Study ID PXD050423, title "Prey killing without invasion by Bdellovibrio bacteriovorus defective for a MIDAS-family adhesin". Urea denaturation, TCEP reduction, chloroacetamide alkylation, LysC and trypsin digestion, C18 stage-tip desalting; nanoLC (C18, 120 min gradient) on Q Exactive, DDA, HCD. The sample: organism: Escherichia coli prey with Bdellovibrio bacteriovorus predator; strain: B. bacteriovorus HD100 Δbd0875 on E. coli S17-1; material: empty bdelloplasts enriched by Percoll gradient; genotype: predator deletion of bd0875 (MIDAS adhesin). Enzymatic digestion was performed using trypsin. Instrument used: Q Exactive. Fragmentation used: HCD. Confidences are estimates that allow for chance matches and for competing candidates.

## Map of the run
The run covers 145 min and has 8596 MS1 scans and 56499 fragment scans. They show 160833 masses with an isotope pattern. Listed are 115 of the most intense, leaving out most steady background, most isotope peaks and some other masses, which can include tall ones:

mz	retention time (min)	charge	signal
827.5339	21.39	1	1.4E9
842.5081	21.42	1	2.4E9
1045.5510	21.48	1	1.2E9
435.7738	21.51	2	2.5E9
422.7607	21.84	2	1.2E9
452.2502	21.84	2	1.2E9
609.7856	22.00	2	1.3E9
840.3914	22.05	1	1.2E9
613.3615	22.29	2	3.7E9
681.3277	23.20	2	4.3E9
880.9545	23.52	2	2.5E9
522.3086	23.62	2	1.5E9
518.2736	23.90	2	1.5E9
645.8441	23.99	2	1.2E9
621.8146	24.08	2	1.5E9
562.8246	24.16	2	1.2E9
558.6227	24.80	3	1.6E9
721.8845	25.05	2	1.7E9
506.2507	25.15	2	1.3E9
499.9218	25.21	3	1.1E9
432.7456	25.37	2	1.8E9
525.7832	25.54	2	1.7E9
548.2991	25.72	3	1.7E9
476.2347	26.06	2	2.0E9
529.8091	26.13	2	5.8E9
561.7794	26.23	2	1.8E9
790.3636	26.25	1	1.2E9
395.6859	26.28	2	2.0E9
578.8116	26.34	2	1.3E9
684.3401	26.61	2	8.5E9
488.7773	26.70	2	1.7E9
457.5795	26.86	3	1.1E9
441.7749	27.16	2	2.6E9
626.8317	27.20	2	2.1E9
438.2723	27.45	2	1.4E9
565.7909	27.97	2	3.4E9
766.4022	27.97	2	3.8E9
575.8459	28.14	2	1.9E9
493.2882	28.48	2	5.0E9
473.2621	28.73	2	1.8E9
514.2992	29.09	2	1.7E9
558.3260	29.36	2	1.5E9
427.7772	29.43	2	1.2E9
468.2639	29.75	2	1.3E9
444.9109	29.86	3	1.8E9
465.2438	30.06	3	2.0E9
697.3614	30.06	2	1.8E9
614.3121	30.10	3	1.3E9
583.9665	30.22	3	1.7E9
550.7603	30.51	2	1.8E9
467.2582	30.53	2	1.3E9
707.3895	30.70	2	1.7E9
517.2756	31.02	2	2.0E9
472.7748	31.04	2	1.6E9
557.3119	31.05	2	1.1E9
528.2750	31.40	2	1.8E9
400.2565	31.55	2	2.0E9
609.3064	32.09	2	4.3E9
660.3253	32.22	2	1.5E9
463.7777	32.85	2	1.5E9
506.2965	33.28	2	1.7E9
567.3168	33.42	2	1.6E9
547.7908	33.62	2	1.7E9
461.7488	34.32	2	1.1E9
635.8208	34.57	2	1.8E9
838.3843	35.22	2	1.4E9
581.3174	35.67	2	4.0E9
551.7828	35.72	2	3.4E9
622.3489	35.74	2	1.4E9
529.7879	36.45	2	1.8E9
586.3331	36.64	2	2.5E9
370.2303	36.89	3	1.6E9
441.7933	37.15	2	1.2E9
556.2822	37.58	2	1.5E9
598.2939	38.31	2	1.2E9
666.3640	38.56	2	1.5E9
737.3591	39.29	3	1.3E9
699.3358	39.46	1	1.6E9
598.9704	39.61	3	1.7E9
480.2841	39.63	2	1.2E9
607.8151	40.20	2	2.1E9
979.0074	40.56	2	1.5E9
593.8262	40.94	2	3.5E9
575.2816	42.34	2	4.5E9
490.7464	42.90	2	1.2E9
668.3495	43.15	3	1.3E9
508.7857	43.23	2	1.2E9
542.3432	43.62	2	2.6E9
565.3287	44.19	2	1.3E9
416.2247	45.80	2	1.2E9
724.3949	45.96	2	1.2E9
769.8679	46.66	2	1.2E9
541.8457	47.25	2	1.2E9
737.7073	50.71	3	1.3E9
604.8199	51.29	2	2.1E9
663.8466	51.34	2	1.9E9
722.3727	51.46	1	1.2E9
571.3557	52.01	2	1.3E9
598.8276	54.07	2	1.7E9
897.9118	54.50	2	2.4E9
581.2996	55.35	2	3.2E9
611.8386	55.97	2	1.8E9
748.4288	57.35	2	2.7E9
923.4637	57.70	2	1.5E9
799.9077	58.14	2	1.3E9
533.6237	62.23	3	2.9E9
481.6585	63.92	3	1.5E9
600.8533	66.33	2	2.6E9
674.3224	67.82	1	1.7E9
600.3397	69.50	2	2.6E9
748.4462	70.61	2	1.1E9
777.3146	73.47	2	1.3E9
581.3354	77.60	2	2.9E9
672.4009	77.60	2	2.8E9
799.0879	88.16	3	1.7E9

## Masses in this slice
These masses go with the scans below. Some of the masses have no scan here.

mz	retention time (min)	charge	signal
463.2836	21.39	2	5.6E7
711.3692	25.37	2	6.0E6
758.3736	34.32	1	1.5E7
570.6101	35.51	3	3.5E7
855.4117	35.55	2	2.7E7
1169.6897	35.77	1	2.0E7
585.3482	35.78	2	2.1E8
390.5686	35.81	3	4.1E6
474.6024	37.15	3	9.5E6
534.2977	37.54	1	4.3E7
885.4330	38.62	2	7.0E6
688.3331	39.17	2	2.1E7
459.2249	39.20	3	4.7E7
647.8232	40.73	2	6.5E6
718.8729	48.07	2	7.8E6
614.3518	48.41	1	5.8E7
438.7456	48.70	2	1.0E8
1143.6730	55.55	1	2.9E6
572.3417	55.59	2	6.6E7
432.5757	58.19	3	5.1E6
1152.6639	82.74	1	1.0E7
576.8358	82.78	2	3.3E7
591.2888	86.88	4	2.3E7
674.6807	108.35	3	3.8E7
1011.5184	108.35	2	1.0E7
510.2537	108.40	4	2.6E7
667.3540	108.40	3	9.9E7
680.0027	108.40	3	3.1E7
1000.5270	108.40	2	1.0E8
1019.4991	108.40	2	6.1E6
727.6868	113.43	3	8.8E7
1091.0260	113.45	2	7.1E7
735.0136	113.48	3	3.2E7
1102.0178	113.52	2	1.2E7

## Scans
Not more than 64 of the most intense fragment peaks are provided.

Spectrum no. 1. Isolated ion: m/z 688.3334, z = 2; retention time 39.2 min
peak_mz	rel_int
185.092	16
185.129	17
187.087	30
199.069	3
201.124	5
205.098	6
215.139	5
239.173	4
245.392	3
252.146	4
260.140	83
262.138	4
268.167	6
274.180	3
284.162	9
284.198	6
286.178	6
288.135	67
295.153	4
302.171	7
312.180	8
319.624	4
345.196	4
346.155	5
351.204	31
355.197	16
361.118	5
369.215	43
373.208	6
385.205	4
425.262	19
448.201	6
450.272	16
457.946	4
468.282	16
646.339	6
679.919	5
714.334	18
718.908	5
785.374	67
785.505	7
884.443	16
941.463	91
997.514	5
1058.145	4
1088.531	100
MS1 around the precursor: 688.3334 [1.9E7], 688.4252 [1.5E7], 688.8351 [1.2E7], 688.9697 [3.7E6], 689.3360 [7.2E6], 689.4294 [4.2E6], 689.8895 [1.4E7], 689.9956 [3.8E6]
Assignments: int(FG) 205.098 | a2 260.140 | b2 288.135 | y2-NH3 295.153 | y2 312.180 | int(AC[+57.0215]E) 361.118 | y3 425.262 | y5 714.334 | y6 785.374 | y7 884.443 | y8 941.463 | y9 1088.531
Best candidate: TWFGVAC[+57.0215]ELHR
Confidence: 99%
Close rivals: none in contention

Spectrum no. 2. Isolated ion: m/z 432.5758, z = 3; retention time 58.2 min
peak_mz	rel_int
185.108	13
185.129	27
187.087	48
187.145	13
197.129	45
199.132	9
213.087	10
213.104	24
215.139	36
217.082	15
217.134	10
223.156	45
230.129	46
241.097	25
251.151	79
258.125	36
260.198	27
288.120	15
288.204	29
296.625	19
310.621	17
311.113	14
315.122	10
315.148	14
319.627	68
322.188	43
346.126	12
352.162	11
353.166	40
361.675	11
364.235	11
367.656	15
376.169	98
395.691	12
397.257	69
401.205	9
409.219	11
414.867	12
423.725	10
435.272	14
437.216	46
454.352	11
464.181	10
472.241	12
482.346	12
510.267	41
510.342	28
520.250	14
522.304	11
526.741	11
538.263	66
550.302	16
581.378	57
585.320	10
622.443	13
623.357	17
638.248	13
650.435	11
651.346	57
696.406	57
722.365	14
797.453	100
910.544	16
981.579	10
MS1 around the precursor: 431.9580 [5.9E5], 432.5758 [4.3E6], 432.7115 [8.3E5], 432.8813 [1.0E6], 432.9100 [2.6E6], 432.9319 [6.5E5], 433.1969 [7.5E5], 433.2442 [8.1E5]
Assignments: y3^2+ 199.132 | y2 260.198 | int(TDA) 288.120 | b3 315.148 | int(ALH) 322.188 | int(LHI) 364.235 | y3 397.257 | int(ALTD) 401.205 | int(ALHI) 435.272 | int(DALH) 437.216 | y4 510.342 | y5 581.378 | y6 696.406 | y7 797.453 | y8 910.544 | y9 981.579
Best candidate: GAWALTDALHIK
Confidence: 99%
Close rivals: none in contention

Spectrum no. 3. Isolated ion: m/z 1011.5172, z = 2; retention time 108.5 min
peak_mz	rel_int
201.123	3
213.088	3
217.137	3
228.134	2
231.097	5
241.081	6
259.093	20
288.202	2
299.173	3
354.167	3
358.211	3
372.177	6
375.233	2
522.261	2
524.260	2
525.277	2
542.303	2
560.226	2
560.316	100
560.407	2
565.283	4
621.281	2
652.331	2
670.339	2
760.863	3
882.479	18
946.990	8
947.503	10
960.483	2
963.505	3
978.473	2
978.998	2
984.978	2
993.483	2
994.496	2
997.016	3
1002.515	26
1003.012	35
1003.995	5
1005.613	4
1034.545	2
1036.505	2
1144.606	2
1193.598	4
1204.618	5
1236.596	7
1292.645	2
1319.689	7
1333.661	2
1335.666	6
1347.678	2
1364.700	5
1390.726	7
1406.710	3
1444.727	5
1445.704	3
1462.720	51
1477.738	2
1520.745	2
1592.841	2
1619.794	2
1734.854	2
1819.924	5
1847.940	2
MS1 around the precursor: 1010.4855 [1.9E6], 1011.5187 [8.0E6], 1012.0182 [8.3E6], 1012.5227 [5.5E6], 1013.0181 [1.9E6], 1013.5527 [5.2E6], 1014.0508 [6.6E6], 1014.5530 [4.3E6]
Assignments: none
Best candidate: unassigned

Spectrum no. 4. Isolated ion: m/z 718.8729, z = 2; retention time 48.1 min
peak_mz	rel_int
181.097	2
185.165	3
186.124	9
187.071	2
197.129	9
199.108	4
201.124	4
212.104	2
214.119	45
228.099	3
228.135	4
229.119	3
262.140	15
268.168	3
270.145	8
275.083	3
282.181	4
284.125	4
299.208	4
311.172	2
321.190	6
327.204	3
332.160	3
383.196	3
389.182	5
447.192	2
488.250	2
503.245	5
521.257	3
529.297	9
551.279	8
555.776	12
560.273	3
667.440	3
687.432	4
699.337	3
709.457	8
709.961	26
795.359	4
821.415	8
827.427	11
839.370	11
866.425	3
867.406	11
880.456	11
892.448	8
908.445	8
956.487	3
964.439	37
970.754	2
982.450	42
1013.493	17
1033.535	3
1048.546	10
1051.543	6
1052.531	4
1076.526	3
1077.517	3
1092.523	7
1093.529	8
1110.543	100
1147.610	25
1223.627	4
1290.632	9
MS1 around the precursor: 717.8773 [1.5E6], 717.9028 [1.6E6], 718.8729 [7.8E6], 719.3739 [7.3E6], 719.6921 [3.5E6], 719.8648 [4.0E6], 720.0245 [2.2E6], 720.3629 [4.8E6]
Assignments: a3 186.124 | b3 214.119 | y2 262.140 | int(IPA) 282.181 | a4 299.208 | b4 327.204 | y5 529.297 | y10^2+ 555.776 | b8 795.359 | a9 880.456 | b9 908.445 | y9 1013.493 | a11 1048.546 | b11 1076.526 | y10-H2O 1092.523 | y10-NH3 1093.529 | y10 1110.543 | y11 1223.627 | b13 1290.632
Best candidate: GGVIPGEYIPAVDK with a sodium ion in place of a proton (+21.982 Da); the site is not settled
Confidence: 90%
Close rivals: none in contention

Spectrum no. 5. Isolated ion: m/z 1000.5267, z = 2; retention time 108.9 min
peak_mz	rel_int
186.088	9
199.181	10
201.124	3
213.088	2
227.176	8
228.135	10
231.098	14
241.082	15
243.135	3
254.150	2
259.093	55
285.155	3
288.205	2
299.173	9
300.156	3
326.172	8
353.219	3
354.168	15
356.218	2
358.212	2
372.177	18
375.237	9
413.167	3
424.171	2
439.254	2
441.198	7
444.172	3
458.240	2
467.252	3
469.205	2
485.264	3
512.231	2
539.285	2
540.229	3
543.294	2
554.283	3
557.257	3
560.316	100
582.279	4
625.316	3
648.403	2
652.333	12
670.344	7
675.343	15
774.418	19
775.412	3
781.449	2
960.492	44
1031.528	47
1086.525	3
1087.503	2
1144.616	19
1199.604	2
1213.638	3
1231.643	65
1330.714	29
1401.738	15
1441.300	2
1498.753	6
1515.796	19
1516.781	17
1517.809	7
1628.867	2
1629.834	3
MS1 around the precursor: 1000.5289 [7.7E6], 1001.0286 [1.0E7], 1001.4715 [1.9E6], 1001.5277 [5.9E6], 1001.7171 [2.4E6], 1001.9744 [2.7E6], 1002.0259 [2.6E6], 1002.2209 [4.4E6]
Assignments: int(NA) 186.088 | int(IL-CO) 199.181 | int(SL) 201.124 | int(IL) 227.176 | int(LN) 228.135 | a2 231.098 | b2-H2O 241.082 | int(EI) 243.135 | b2 259.093 | int(NAV) 285.155 | y2 288.205 | int(LNA) 299.173 | b3-H2O 354.168 | int(EIL) 356.218 | y3-NH3 358.212 | b3 372.177 | y3 375.237 | int(SLAW) 458.240 | b4-H2O 467.252 | b4 485.264 | y5-NH3 543.294 | y5 560.316 | b5-NH3 582.279 | b6-H2O 652.333 | b6 670.344 | y6 675.343 | y7 774.418 | y8 960.492 | y9 1031.528 | y10 1144.616 | y11-H2O 1213.638 | y11 1231.643 | y12 1330.714 | y13 1401.738 | y14-NH3 1498.753 | y14 1515.796 | y15 1628.867
Best candidate: EEILNAVSLAWVDGQSLR
Confidence: 99%
Close rivals: none in contention

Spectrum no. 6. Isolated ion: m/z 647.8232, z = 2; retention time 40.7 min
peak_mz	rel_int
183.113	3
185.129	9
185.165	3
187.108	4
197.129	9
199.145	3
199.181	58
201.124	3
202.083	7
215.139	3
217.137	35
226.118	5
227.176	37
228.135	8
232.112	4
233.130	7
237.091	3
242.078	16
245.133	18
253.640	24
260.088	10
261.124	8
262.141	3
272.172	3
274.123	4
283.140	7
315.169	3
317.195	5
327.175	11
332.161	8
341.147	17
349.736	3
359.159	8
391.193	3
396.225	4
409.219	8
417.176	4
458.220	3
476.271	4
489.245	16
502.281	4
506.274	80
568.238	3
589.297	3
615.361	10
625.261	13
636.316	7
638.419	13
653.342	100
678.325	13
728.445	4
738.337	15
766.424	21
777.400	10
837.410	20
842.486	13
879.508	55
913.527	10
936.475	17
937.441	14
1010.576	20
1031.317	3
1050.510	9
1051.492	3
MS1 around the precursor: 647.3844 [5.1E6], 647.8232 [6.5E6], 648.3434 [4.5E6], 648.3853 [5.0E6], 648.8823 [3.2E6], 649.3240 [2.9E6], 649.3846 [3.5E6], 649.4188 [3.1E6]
Assignments: a2 217.137 | b2 245.133 | y2 262.141 | y4 476.271 | y6 678.325 | y7 777.400 | y8 937.441 | y9 1050.510
Best candidate: IMLC[+57.0215]VSDTIDK
Confidence: 90%
Close rivals: none in contention

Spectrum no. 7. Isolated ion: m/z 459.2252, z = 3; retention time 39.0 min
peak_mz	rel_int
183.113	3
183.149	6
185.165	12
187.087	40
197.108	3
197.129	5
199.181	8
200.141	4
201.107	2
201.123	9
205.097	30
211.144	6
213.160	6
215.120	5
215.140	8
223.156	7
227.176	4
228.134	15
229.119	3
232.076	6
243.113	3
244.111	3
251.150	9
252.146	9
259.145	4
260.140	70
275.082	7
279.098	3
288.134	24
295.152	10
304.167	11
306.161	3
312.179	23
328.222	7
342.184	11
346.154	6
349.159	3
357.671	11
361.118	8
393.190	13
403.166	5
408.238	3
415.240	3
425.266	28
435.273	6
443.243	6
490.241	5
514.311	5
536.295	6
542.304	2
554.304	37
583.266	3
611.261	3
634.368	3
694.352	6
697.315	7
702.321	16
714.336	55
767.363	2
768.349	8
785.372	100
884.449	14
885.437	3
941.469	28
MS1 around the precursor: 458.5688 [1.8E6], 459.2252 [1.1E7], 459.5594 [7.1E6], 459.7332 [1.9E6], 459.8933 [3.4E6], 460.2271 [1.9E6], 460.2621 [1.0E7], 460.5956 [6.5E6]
Same neutral mass as scan 1, at another charge and at about the same time. Recurring here: that scan's b2, y2, y3, y5, y6, y7 and y8.
Assignments: int(FG) 205.097 | int(LH-CO) 223.156 | int(GVA) 228.134 | int(AC[+57.0215]) 232.076 | int(LH) 251.150 | a2 260.140 | b2 288.134 | y2-NH3 295.152 | int(FGV) 304.167 | y2 312.179 | y5-NH3^2+ 349.159 | y5^2+ 357.671 | int(AC[+57.0215]E) 361.118 | y6^2+ 393.190 | int(C[+57.0215]EL) 403.166 | y3-NH3 408.238 | y3 425.266 | y4-H2O 536.295 | y4 554.304 | y5-NH3 697.315 | y5 714.336 | y6-H2O 767.363 | y6-NH3 768.349 | y6 785.372 | y7 884.449 | y8 941.469
Best candidate: TWFGVAC[+57.0215]ELHR
Confidence: 99%
Close rivals: none in contention

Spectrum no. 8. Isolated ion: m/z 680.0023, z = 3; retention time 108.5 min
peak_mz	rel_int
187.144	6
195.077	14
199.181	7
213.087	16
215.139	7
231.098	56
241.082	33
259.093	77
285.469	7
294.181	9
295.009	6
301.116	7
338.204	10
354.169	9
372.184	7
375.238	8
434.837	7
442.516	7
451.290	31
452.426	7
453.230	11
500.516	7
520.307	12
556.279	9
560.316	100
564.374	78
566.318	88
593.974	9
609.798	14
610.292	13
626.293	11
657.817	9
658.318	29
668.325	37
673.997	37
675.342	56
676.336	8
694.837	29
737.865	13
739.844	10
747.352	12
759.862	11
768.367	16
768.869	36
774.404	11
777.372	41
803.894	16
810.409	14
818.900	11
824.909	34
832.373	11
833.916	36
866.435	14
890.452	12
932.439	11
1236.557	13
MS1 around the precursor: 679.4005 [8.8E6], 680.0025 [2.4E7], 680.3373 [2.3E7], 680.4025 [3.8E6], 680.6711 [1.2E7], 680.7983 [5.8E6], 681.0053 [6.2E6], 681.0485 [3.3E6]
Assignments: none
Best candidate: unassigned

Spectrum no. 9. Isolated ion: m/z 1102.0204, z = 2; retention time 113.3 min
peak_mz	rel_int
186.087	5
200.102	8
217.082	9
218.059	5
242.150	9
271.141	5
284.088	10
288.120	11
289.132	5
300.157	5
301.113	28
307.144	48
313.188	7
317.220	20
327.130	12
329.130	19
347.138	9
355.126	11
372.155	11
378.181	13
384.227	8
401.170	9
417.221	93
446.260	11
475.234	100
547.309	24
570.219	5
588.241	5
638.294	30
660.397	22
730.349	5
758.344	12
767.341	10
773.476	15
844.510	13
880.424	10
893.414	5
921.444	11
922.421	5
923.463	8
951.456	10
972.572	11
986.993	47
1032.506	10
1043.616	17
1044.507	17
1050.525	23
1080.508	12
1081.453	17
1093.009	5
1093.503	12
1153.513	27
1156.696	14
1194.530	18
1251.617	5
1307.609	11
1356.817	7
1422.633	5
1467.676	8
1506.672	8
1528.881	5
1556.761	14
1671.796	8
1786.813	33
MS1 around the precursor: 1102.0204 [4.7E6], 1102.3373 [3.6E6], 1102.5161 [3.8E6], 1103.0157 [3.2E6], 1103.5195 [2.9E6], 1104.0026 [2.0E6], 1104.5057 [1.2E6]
Assignments: none
Best candidate: not identified

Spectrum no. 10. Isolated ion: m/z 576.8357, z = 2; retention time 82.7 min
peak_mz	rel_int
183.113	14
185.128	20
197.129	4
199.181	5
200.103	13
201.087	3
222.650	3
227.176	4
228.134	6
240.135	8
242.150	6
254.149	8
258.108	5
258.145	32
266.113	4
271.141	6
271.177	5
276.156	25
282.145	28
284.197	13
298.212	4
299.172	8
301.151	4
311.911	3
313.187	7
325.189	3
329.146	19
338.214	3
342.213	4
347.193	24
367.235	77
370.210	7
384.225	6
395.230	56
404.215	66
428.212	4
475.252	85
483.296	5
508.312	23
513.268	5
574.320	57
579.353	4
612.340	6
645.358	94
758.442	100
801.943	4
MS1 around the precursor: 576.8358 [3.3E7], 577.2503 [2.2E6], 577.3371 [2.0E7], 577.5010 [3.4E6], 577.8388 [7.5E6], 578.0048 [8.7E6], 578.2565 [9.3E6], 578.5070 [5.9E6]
Assignments: a2 183.113 | int(AI) 185.128 | int(IL-CO) 199.181 | int(AGA) 200.103 | int(AE) 201.087 | int(IL) 227.176 | int(VAG) 228.134 | int(AVA) 242.150 | a3 254.149 | int(GAE) 258.108 | y2-H2O 258.145 | y2 276.156 | b3 282.145 | int(VAI) 284.197 | int(AIL) 298.212 | int(AVAG) 299.172 | int(AGAE) 329.146 | y3 347.193 | a4 367.235 | b4 395.230 | y4 404.215 | y5 475.252 | b5 508.312 | y6 574.320 | b6 579.353 | y7 645.358 | y8 758.442
Best candidate: [-17.0265]-QVAILAVAGAEK
Confidence: 99%
Close rivals: none in contention

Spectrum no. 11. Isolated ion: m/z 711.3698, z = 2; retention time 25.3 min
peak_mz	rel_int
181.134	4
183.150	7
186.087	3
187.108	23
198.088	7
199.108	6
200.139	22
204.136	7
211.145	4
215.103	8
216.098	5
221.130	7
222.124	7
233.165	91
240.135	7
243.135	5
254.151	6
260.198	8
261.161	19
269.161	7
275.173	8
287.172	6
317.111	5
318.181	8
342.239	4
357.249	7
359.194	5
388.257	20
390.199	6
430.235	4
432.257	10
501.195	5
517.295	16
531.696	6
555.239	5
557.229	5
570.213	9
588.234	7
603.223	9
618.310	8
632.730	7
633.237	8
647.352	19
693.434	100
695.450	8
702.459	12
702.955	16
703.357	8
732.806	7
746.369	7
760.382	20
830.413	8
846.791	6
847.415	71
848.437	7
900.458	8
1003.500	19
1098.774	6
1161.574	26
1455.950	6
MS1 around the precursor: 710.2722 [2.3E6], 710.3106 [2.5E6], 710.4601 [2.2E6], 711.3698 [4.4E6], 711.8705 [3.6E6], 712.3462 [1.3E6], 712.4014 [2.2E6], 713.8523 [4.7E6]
Assignments: int(GTG-H2O) 198.088 | int(GTG) 216.098 | a2 233.165 | y2 260.198 | b2 261.161 | b3 318.181 | y4 388.257 | y5 517.295 | y7 703.357 | y8 760.382 | y9 847.415 | y11 1003.500 | y13 1161.574
Best candidate: FIGTGVSGGEEGALK
Confidence: 99%
Close rivals: none in contention

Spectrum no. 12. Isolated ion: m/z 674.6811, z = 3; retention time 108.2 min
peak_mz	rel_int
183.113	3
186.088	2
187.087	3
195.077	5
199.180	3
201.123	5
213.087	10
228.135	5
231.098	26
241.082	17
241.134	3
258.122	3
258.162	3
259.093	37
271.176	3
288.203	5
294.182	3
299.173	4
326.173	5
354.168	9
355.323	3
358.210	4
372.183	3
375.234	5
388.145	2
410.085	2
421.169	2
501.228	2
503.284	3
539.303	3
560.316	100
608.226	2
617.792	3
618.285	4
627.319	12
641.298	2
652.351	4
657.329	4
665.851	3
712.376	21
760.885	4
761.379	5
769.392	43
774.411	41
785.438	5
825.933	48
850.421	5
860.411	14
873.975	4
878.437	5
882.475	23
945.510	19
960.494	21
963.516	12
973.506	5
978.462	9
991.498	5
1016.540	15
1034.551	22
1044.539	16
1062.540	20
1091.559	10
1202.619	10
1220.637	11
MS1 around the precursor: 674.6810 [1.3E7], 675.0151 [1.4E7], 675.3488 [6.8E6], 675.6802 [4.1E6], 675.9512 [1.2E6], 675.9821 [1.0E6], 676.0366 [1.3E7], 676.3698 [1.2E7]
Assignments: none
Best candidate: no peptide assigned

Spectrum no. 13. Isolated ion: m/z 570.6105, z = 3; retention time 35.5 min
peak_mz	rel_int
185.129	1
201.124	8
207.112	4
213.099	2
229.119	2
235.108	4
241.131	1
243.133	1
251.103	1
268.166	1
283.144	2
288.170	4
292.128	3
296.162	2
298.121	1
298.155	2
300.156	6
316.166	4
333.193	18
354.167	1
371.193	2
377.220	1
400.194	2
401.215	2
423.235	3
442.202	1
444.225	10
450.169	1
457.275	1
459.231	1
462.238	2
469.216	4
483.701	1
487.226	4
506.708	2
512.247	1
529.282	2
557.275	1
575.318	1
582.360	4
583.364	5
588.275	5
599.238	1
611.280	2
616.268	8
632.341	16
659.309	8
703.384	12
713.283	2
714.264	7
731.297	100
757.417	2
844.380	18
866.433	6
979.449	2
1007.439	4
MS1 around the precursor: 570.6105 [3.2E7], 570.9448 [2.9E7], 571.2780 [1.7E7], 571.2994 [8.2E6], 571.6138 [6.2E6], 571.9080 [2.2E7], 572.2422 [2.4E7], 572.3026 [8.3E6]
Assignments: int(DI-CO) 201.124 | int(DI) 229.119 | b4-H2O^2+ 235.108 | int(IE) 243.133 | int(YAG) 292.128 | int(GIE) 300.156 | y2-NH3 316.166 | y2 333.193 | int(AGIE) 371.193 | b3 400.194 | y3-H2O 444.225 | a4 459.231 | y3 462.238 | b4-H2O 469.216 | b4 487.226 | y4 575.318 | a5 588.275 | b5-NH3 599.238 | b5 616.268 | y5 632.341 | y6 703.384 | b6-H2O 713.283 | b6-NH3 714.264 | b6 731.297 | b7 844.380 | y7 866.433 | a8 979.449 | b8 1007.439
Best candidate: RENSEDIYAGIEWK
Confidence: 99%
Close rivals: none in contention

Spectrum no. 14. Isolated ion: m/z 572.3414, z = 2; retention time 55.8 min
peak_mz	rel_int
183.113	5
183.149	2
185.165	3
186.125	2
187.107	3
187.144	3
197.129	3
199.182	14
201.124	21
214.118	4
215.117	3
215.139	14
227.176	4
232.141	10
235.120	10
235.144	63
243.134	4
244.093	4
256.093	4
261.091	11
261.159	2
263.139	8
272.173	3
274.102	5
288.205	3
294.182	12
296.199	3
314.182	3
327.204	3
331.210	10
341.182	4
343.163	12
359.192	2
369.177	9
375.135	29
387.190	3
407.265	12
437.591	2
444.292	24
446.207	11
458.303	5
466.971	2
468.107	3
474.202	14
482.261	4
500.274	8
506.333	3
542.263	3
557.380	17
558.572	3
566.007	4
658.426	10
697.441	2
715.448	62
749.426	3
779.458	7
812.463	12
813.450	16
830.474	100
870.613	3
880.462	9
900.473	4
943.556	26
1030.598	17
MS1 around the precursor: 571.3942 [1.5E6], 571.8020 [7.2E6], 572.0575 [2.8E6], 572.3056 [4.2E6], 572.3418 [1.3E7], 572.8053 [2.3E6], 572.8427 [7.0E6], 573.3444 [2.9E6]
Assignments: b2-H2O 183.113 | int(TI-CO) 187.144 | int(TI-H2O) 197.129 | int(II-CO) 199.182 | b2 201.124 | y2-NH3 215.117 | int(TI) 215.139 | int(II) 227.176 | y2 232.141 | int(N[+0.9840]GT-H2O) 256.093 | int(N[+0.9840]GT) 274.102 | b3-H2O 296.199 | y3-NH3 314.182 | y3 331.210 | int(LN[+0.9840]GT) 387.190 | y4 444.292 | y5 557.380 | y6 658.426 | y7-H2O 697.441 | y7 715.448 | y8-H2O 812.463 | y8-NH3 813.450 | y8 830.474 | y9 943.556 | y10 1030.598
Best candidate: LSLN[+0.9840]GTIIVGR
Confidence: 99%
Close rivals: none in contention

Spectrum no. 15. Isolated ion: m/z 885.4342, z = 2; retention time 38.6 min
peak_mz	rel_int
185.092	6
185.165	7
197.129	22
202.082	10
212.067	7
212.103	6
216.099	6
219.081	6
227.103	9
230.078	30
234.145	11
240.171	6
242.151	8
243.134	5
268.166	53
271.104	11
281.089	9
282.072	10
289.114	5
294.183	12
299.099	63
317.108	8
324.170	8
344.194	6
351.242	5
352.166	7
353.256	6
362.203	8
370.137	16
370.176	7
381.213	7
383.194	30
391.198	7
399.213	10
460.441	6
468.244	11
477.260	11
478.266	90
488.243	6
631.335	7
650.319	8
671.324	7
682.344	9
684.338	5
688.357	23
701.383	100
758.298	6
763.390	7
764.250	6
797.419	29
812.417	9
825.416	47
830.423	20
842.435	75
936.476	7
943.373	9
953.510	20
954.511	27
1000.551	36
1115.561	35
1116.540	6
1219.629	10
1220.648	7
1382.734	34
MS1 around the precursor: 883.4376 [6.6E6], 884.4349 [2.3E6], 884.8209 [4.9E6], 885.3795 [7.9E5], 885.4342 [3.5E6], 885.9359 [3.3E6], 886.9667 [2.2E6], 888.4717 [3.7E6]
Assignments: a2 202.082 | b2-H2O 212.067 | b2 230.078 | y2 234.145 | int(PAV) 268.166 | a3 289.114 | b3-H2O 299.099 | b3 317.108 | y3-H2O 344.194 | y3 362.203 | b4-H2O 370.137 | int(NSAP) 370.176 | int(PAVD) 383.194 | int(PELQ) 468.244 | y6 701.383 | y7-H2O 812.417 | y7 830.423 | y9 1000.551 | y10 1115.561 | y13 1382.734
Best candidate: DNSAPAVDGIEPELQSK
Confidence: 99%
Close rivals: none in contention

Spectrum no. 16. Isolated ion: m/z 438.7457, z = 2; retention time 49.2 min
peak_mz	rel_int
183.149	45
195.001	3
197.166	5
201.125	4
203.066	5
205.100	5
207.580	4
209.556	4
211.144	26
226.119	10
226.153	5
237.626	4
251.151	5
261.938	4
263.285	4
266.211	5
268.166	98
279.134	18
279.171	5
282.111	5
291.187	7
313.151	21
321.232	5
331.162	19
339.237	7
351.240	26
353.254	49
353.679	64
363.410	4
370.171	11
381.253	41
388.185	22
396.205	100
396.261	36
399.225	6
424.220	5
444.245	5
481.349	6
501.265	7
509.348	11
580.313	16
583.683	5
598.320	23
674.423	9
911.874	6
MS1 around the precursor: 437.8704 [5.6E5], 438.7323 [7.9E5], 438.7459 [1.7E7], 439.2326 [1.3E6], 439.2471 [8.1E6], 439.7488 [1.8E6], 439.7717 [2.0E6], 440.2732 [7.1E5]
Assignments: none
Best candidate: not identified

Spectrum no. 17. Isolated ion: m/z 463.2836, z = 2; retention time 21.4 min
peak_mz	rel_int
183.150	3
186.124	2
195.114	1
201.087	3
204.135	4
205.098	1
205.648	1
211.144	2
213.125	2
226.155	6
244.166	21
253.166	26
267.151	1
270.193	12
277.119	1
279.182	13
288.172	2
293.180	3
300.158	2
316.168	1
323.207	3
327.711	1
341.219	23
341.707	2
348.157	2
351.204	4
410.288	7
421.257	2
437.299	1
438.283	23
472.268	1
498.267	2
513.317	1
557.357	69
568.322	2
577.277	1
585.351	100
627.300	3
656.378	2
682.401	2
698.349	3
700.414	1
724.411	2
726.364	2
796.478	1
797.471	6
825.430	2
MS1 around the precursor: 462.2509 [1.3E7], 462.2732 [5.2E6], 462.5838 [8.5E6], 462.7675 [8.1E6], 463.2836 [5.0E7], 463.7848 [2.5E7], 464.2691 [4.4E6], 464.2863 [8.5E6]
Assignments: int(PP) 195.114 | y2-H2O 226.155 | y2 244.166 | b2-NH3 253.166 | b2 270.193 | b5^2+ 293.180 | int(PAF) 316.168 | y3-H2O 323.207 | y3 341.219 | b6^2+ 341.707 | a4 410.288 | b4-NH3 421.257 | b4 438.283 | int(RPAF) 472.268 | a5 557.357 | b5-NH3 568.322 | b5 585.351 | y6 656.378 | b6 682.401
Best candidate: LRPAFPPK
Confidence: 98%
Close rivals: none in contention

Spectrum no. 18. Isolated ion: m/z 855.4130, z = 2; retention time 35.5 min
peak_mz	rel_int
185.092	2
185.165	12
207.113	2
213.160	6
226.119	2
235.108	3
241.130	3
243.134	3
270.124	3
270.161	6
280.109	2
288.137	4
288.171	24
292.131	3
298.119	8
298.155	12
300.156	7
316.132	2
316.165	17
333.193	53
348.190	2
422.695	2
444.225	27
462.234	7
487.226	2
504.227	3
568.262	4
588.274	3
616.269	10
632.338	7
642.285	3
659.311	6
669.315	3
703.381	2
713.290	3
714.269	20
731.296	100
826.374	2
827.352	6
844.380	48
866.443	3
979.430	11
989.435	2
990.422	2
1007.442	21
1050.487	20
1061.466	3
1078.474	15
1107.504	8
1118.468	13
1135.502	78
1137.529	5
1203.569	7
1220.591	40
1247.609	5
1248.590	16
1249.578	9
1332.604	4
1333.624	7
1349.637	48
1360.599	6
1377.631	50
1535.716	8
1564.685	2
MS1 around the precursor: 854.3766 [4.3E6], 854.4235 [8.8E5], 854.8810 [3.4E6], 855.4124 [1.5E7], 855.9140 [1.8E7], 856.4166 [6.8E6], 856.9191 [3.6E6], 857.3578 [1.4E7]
Same neutral mass as scan 13, at another charge and at about the same time. Shared peaks include scan 13's b6, b7, b8, y2, y3, y5, y6 and y7.
Assignments: int(YA-CO) 207.113 | int(YA) 235.108 | int(IE) 243.134 | int(YAG) 292.131 | int(EW-H2O) 298.119 | int(GIE) 300.156 | int(EW) 316.132 | y2-NH3 316.165 | y2 333.193 | int(IYA) 348.190 | b7^2+ 422.695 | y3-H2O 444.225 | y3 462.234 | b4 487.226 | b8^2+ 504.227 | b10^2+ 568.262 | a5 588.274 | b5 616.269 | y5 632.338 | y6 703.381 | b6-H2O 713.290 | b6-NH3 714.269 | b6 731.296 | b7-H2O 826.374 | b7-NH3 827.352 | b7 844.380 | y7 866.443 | b8-H2O 989.435 | b8-NH3 990.422 | b8 1007.442 | a9 1050.487 | b9-NH3 1061.466 | b9 1078.474 | a10 1107.504 | b10-NH3 1118.468 | b10 1135.502 | a11 1220.591 | b11 1248.590 | a12 1349.637 | b12-NH3 1360.599 | b12 1377.631 | y13-H2O 1535.716
Best candidate: RENSEDIYAGIEWK
Confidence: 99%
Close rivals: none in contention

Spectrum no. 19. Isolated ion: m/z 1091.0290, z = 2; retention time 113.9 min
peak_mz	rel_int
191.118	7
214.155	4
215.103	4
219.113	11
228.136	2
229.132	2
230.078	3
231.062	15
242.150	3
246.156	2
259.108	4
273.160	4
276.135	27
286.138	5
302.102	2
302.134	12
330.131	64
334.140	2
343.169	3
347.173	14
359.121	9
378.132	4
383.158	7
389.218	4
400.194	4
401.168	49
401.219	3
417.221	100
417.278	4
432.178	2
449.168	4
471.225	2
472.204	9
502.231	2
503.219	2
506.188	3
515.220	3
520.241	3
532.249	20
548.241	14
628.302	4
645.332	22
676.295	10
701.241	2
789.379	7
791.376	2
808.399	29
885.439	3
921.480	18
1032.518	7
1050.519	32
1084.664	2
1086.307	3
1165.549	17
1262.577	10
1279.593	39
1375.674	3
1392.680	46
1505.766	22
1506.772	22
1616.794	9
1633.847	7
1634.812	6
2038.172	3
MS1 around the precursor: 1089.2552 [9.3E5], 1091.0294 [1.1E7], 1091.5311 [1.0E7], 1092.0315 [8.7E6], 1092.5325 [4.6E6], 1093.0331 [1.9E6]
Assignments: int(AF-CO) 191.118 | int(QI-CO) 214.155 | int(DV) 215.103 | int(AF) 219.113 | int(IN) 228.136 | y2-NH3 229.132 | int(ND) 230.078 | b2 231.062 | int(QI) 242.150 | y2 246.156 | int(FQ) 276.135 | a3 302.134 | b3 330.131 | y3-NH3 343.169 | int(AFQ) 347.173 | int(NDE) 359.121 | b4-H2O 383.158 | int(FQI) 389.218 | y4-NH3 400.194 | b4 401.168 | y4 417.221 | int(INDE) 472.204 | y5-NH3 515.220 | a5 520.241 | y5 532.249 | b5 548.241 | y6-NH3 628.302 | y6 645.332 | b6 676.295 | b7 789.379 | y7-NH3 791.376 | y7 808.399 | b8-NH3 885.439 | y8 921.480 | y9-H2O 1032.518 | y9 1050.519 | y10 1165.549 | y11-NH3 1262.577 | y11 1279.593 | y12 1392.680 | y13 1505.766 | y13 isotope 1506.772 | y14-NH3 1616.794
Best candidate: DDVAFQIINDELYLDGNAR
Confidence: 99%
Close rivals: none in contention

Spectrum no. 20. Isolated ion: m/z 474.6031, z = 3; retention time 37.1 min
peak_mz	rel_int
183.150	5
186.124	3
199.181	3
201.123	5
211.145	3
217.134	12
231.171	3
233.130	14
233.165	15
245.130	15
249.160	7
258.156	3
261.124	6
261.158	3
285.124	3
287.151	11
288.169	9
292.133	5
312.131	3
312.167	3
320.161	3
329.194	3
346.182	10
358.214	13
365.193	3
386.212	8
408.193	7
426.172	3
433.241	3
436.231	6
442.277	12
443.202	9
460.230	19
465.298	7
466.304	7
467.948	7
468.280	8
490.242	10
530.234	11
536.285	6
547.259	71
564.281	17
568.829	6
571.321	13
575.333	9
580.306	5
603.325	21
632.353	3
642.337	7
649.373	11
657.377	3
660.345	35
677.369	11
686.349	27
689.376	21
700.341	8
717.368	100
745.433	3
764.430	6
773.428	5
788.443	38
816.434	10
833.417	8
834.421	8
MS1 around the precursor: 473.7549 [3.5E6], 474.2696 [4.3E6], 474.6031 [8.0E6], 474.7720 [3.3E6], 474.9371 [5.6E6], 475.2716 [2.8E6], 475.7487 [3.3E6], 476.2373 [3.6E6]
Assignments: y3 346.182 | int(PFL) 358.214 | int(YPF) 408.193 | y4-NH3 443.202 | y4 460.230 | y5-NH3 530.234 | int(KYPF) 536.285 | y5 547.259 | b5-NH3 632.353 | y6-H2O 642.337 | b5 649.373 | y6 660.345 | b6-NH3 745.433 | y7 773.428
Best candidate: IKYPFLLSNGNR
Confidence: 90%
Close rivals: none in contention

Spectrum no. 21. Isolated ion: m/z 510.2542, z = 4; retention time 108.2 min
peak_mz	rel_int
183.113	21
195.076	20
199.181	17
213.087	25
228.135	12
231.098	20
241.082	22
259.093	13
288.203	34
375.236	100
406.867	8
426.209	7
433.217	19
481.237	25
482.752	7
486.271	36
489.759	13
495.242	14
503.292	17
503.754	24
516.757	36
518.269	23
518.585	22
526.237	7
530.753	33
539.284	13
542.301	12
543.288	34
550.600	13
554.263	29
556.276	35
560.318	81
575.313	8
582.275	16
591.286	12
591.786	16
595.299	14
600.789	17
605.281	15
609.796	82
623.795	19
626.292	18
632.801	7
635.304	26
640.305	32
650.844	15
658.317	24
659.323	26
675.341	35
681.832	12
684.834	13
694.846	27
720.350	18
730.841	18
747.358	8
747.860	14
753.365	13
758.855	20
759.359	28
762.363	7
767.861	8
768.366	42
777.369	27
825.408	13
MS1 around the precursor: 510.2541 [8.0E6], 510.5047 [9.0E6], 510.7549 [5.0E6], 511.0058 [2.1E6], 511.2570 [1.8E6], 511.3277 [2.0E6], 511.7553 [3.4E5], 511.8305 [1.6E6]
Relative to scan 5, this peptide measures about 37.95 Da heavier. The peaks in common include that scan's b2, y2, y3 and y5.
Assignments: a2 231.098 | b2-H2O 241.082 | b2 259.093 | y2 288.203 | y3 375.236 | y4-NH3 486.271 | y4 503.292 | y9-H2O^2+ 526.237 | y5-H2O 542.301 | y5-NH3 543.288 | y5 560.318 | b5-NH3 582.275 | y10^2+ 591.786 | y11-H2O^2+ 626.292 | y11^2+ 635.304 | y12^2+ 684.834 | y13^2+ 720.350 | y14-H2O^2+ 768.366 | y14^2+ 777.369 | y15-NH3^2+ 825.408
Best candidate: EEILNAVSLAWVDGQSLR + a calcium ion in place of two protons (+37.947 Da) (site open)
Confidence: 90%
Close rivals: none in contention

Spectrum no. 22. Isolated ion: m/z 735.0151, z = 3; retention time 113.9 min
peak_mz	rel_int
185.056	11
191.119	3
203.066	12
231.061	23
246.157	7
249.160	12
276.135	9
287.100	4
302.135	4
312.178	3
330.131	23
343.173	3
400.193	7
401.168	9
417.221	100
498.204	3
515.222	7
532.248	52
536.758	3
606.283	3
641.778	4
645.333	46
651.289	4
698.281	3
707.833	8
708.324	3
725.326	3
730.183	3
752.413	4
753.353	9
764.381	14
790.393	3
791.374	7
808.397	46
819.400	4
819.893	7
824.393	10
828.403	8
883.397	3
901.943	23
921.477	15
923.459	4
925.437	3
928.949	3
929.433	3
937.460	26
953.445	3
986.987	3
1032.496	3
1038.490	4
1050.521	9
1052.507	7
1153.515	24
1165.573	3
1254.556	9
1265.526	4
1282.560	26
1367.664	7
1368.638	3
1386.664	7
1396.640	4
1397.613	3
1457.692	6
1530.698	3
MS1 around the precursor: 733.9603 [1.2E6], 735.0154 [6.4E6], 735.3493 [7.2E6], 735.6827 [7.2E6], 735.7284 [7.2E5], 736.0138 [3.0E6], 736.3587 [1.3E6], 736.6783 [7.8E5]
Compared with scan 19, the neutral mass is about 21.98 Da heavier. Shared peaks include scan 19's b4, y2, y4, y5, y6, y7, y8 and y9.
Assignments: a2 203.066 | b2 231.061 | y2 246.157 | int(FQ) 276.135 | int(DGN) 287.100 | a3 302.135 | b3 330.131 | y3-NH3 343.173 | y4-NH3 400.193 | b4 401.168 | y4 417.221 | y5-NH3 515.222 | y5 532.248 | y6 645.333 | y11^2+ 651.289 | y12^2+ 707.833 | y13^2+ 764.381 | y7-H2O 790.393 | y7-NH3 791.374 | y7 808.397 | y14-H2O^2+ 819.400 | y14-NH3^2+ 819.893 | y14^2+ 828.403 | y15^2+ 901.943 | y8 921.477 | y16-NH3^2+ 928.949 | y16^2+ 937.460 | y17^2+ 986.987 | y9 1050.521 | b10 1153.515 | a11 1254.556 | b11-NH3 1265.526 | b11 1282.560 | y12-H2O 1396.640
Best candidate: DDVAFQIINDELYLDGNAR plus a sodium ion in place of a proton (+21.982 Da), site not determined
Confidence: 90%
Close rivals: none in contention

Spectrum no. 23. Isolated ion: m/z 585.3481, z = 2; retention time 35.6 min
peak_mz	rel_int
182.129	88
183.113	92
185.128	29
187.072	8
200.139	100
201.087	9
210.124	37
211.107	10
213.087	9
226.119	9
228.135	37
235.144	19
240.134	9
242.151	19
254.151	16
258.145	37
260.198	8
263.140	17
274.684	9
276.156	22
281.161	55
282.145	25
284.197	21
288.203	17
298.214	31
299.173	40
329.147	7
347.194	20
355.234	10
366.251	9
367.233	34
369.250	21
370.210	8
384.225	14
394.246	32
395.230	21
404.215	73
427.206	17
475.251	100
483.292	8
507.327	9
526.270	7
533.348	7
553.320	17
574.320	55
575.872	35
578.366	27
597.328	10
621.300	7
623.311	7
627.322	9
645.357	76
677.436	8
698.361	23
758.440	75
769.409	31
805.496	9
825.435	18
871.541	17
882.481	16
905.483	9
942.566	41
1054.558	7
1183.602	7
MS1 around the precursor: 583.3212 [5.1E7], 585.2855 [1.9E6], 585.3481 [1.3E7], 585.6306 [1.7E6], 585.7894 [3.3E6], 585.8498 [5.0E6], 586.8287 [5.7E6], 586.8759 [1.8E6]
Against scan 10, this peptide measures about 17.02 Da heavier. The peaks in common include scan 10's y2, y3, y4, y5, y6, y7 and y8. Moved by the same mass: that scan's b3 to 299.173.
Assignments: int(AI) 185.128 | a2 200.139 | int(AE) 201.087 | b2-H2O 210.124 | b2-NH3 211.107 | b2 228.135 | int(AVA) 242.151 | y2-H2O 258.145 | y2 276.156 | b3-H2O 281.161 | b3-NH3 282.145 | int(VAI) 284.197 | int(AIL) 298.214 | b3 299.173 | int(AGAE) 329.147 | y3 347.194 | int(LAVA) 355.234 | int(AILA) 369.250 | b4-H2O 394.246 | b4-NH3 395.230 | y4 404.215 | y5 475.251 | b5-H2O 507.327 | y6 574.320 | b6-H2O 578.366 | y7 645.357 | b7-H2O 677.436 | y8 758.440 | b9-H2O 805.496 | y10 942.566
Best candidate: QVAILAVAGAEK
Confidence: 99%
Close rivals: none in contention

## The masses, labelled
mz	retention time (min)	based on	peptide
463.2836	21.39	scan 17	LRPAFPPK
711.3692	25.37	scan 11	FIGTGVSGGEEGALK
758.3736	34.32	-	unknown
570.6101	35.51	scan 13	RENSEDIYAGIEWK
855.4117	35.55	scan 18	RENSEDIYAGIEWK
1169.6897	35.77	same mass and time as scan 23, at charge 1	QVAILAVAGAEK
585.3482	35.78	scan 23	QVAILAVAGAEK
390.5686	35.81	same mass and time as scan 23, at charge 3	QVAILAVAGAEK
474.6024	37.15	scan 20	IKYPFLLSNGNR
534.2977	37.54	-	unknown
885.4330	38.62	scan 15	DNSAPAVDGIEPELQSK
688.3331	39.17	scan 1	TWFGVAC[+57.0215]ELHR
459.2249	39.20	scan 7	TWFGVAC[+57.0215]ELHR
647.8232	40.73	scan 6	IMLC[+57.0215]VSDTIDK
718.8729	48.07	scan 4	GGVIPGEYIPAVDK, carrying a sodium ion in place of a proton (+21.982 Da) at an undetermined site
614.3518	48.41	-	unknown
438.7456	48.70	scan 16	unknown
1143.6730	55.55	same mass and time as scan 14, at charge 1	LSLN[+0.9840]GTIIVGR
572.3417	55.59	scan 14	LSLN[+0.9840]GTIIVGR
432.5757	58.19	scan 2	GAWALTDALHIK
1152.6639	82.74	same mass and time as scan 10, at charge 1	[-17.0265]-QVAILAVAGAEK
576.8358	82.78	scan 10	[-17.0265]-QVAILAVAGAEK
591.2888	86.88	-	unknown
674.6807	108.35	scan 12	unknown
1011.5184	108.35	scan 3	unknown
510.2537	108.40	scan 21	EEILNAVSLAWVDGQSLR and a calcium ion in place of two protons (+37.947 Da), position not fixed by the fragments
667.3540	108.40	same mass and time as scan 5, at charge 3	EEILNAVSLAWVDGQSLR
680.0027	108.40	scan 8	unknown
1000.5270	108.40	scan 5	EEILNAVSLAWVDGQSLR
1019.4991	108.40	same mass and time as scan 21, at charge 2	EEILNAVSLAWVDGQSLR plus a calcium ion in place of two protons (+37.947 Da), site not determined
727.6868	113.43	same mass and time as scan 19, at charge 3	DDVAFQIINDELYLDGNAR
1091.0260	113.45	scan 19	DDVAFQIINDELYLDGNAR
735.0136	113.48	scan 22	DDVAFQIINDELYLDGNAR plus a sodium ion in place of a proton (+21.982 Da), site not determined
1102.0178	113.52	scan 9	unknown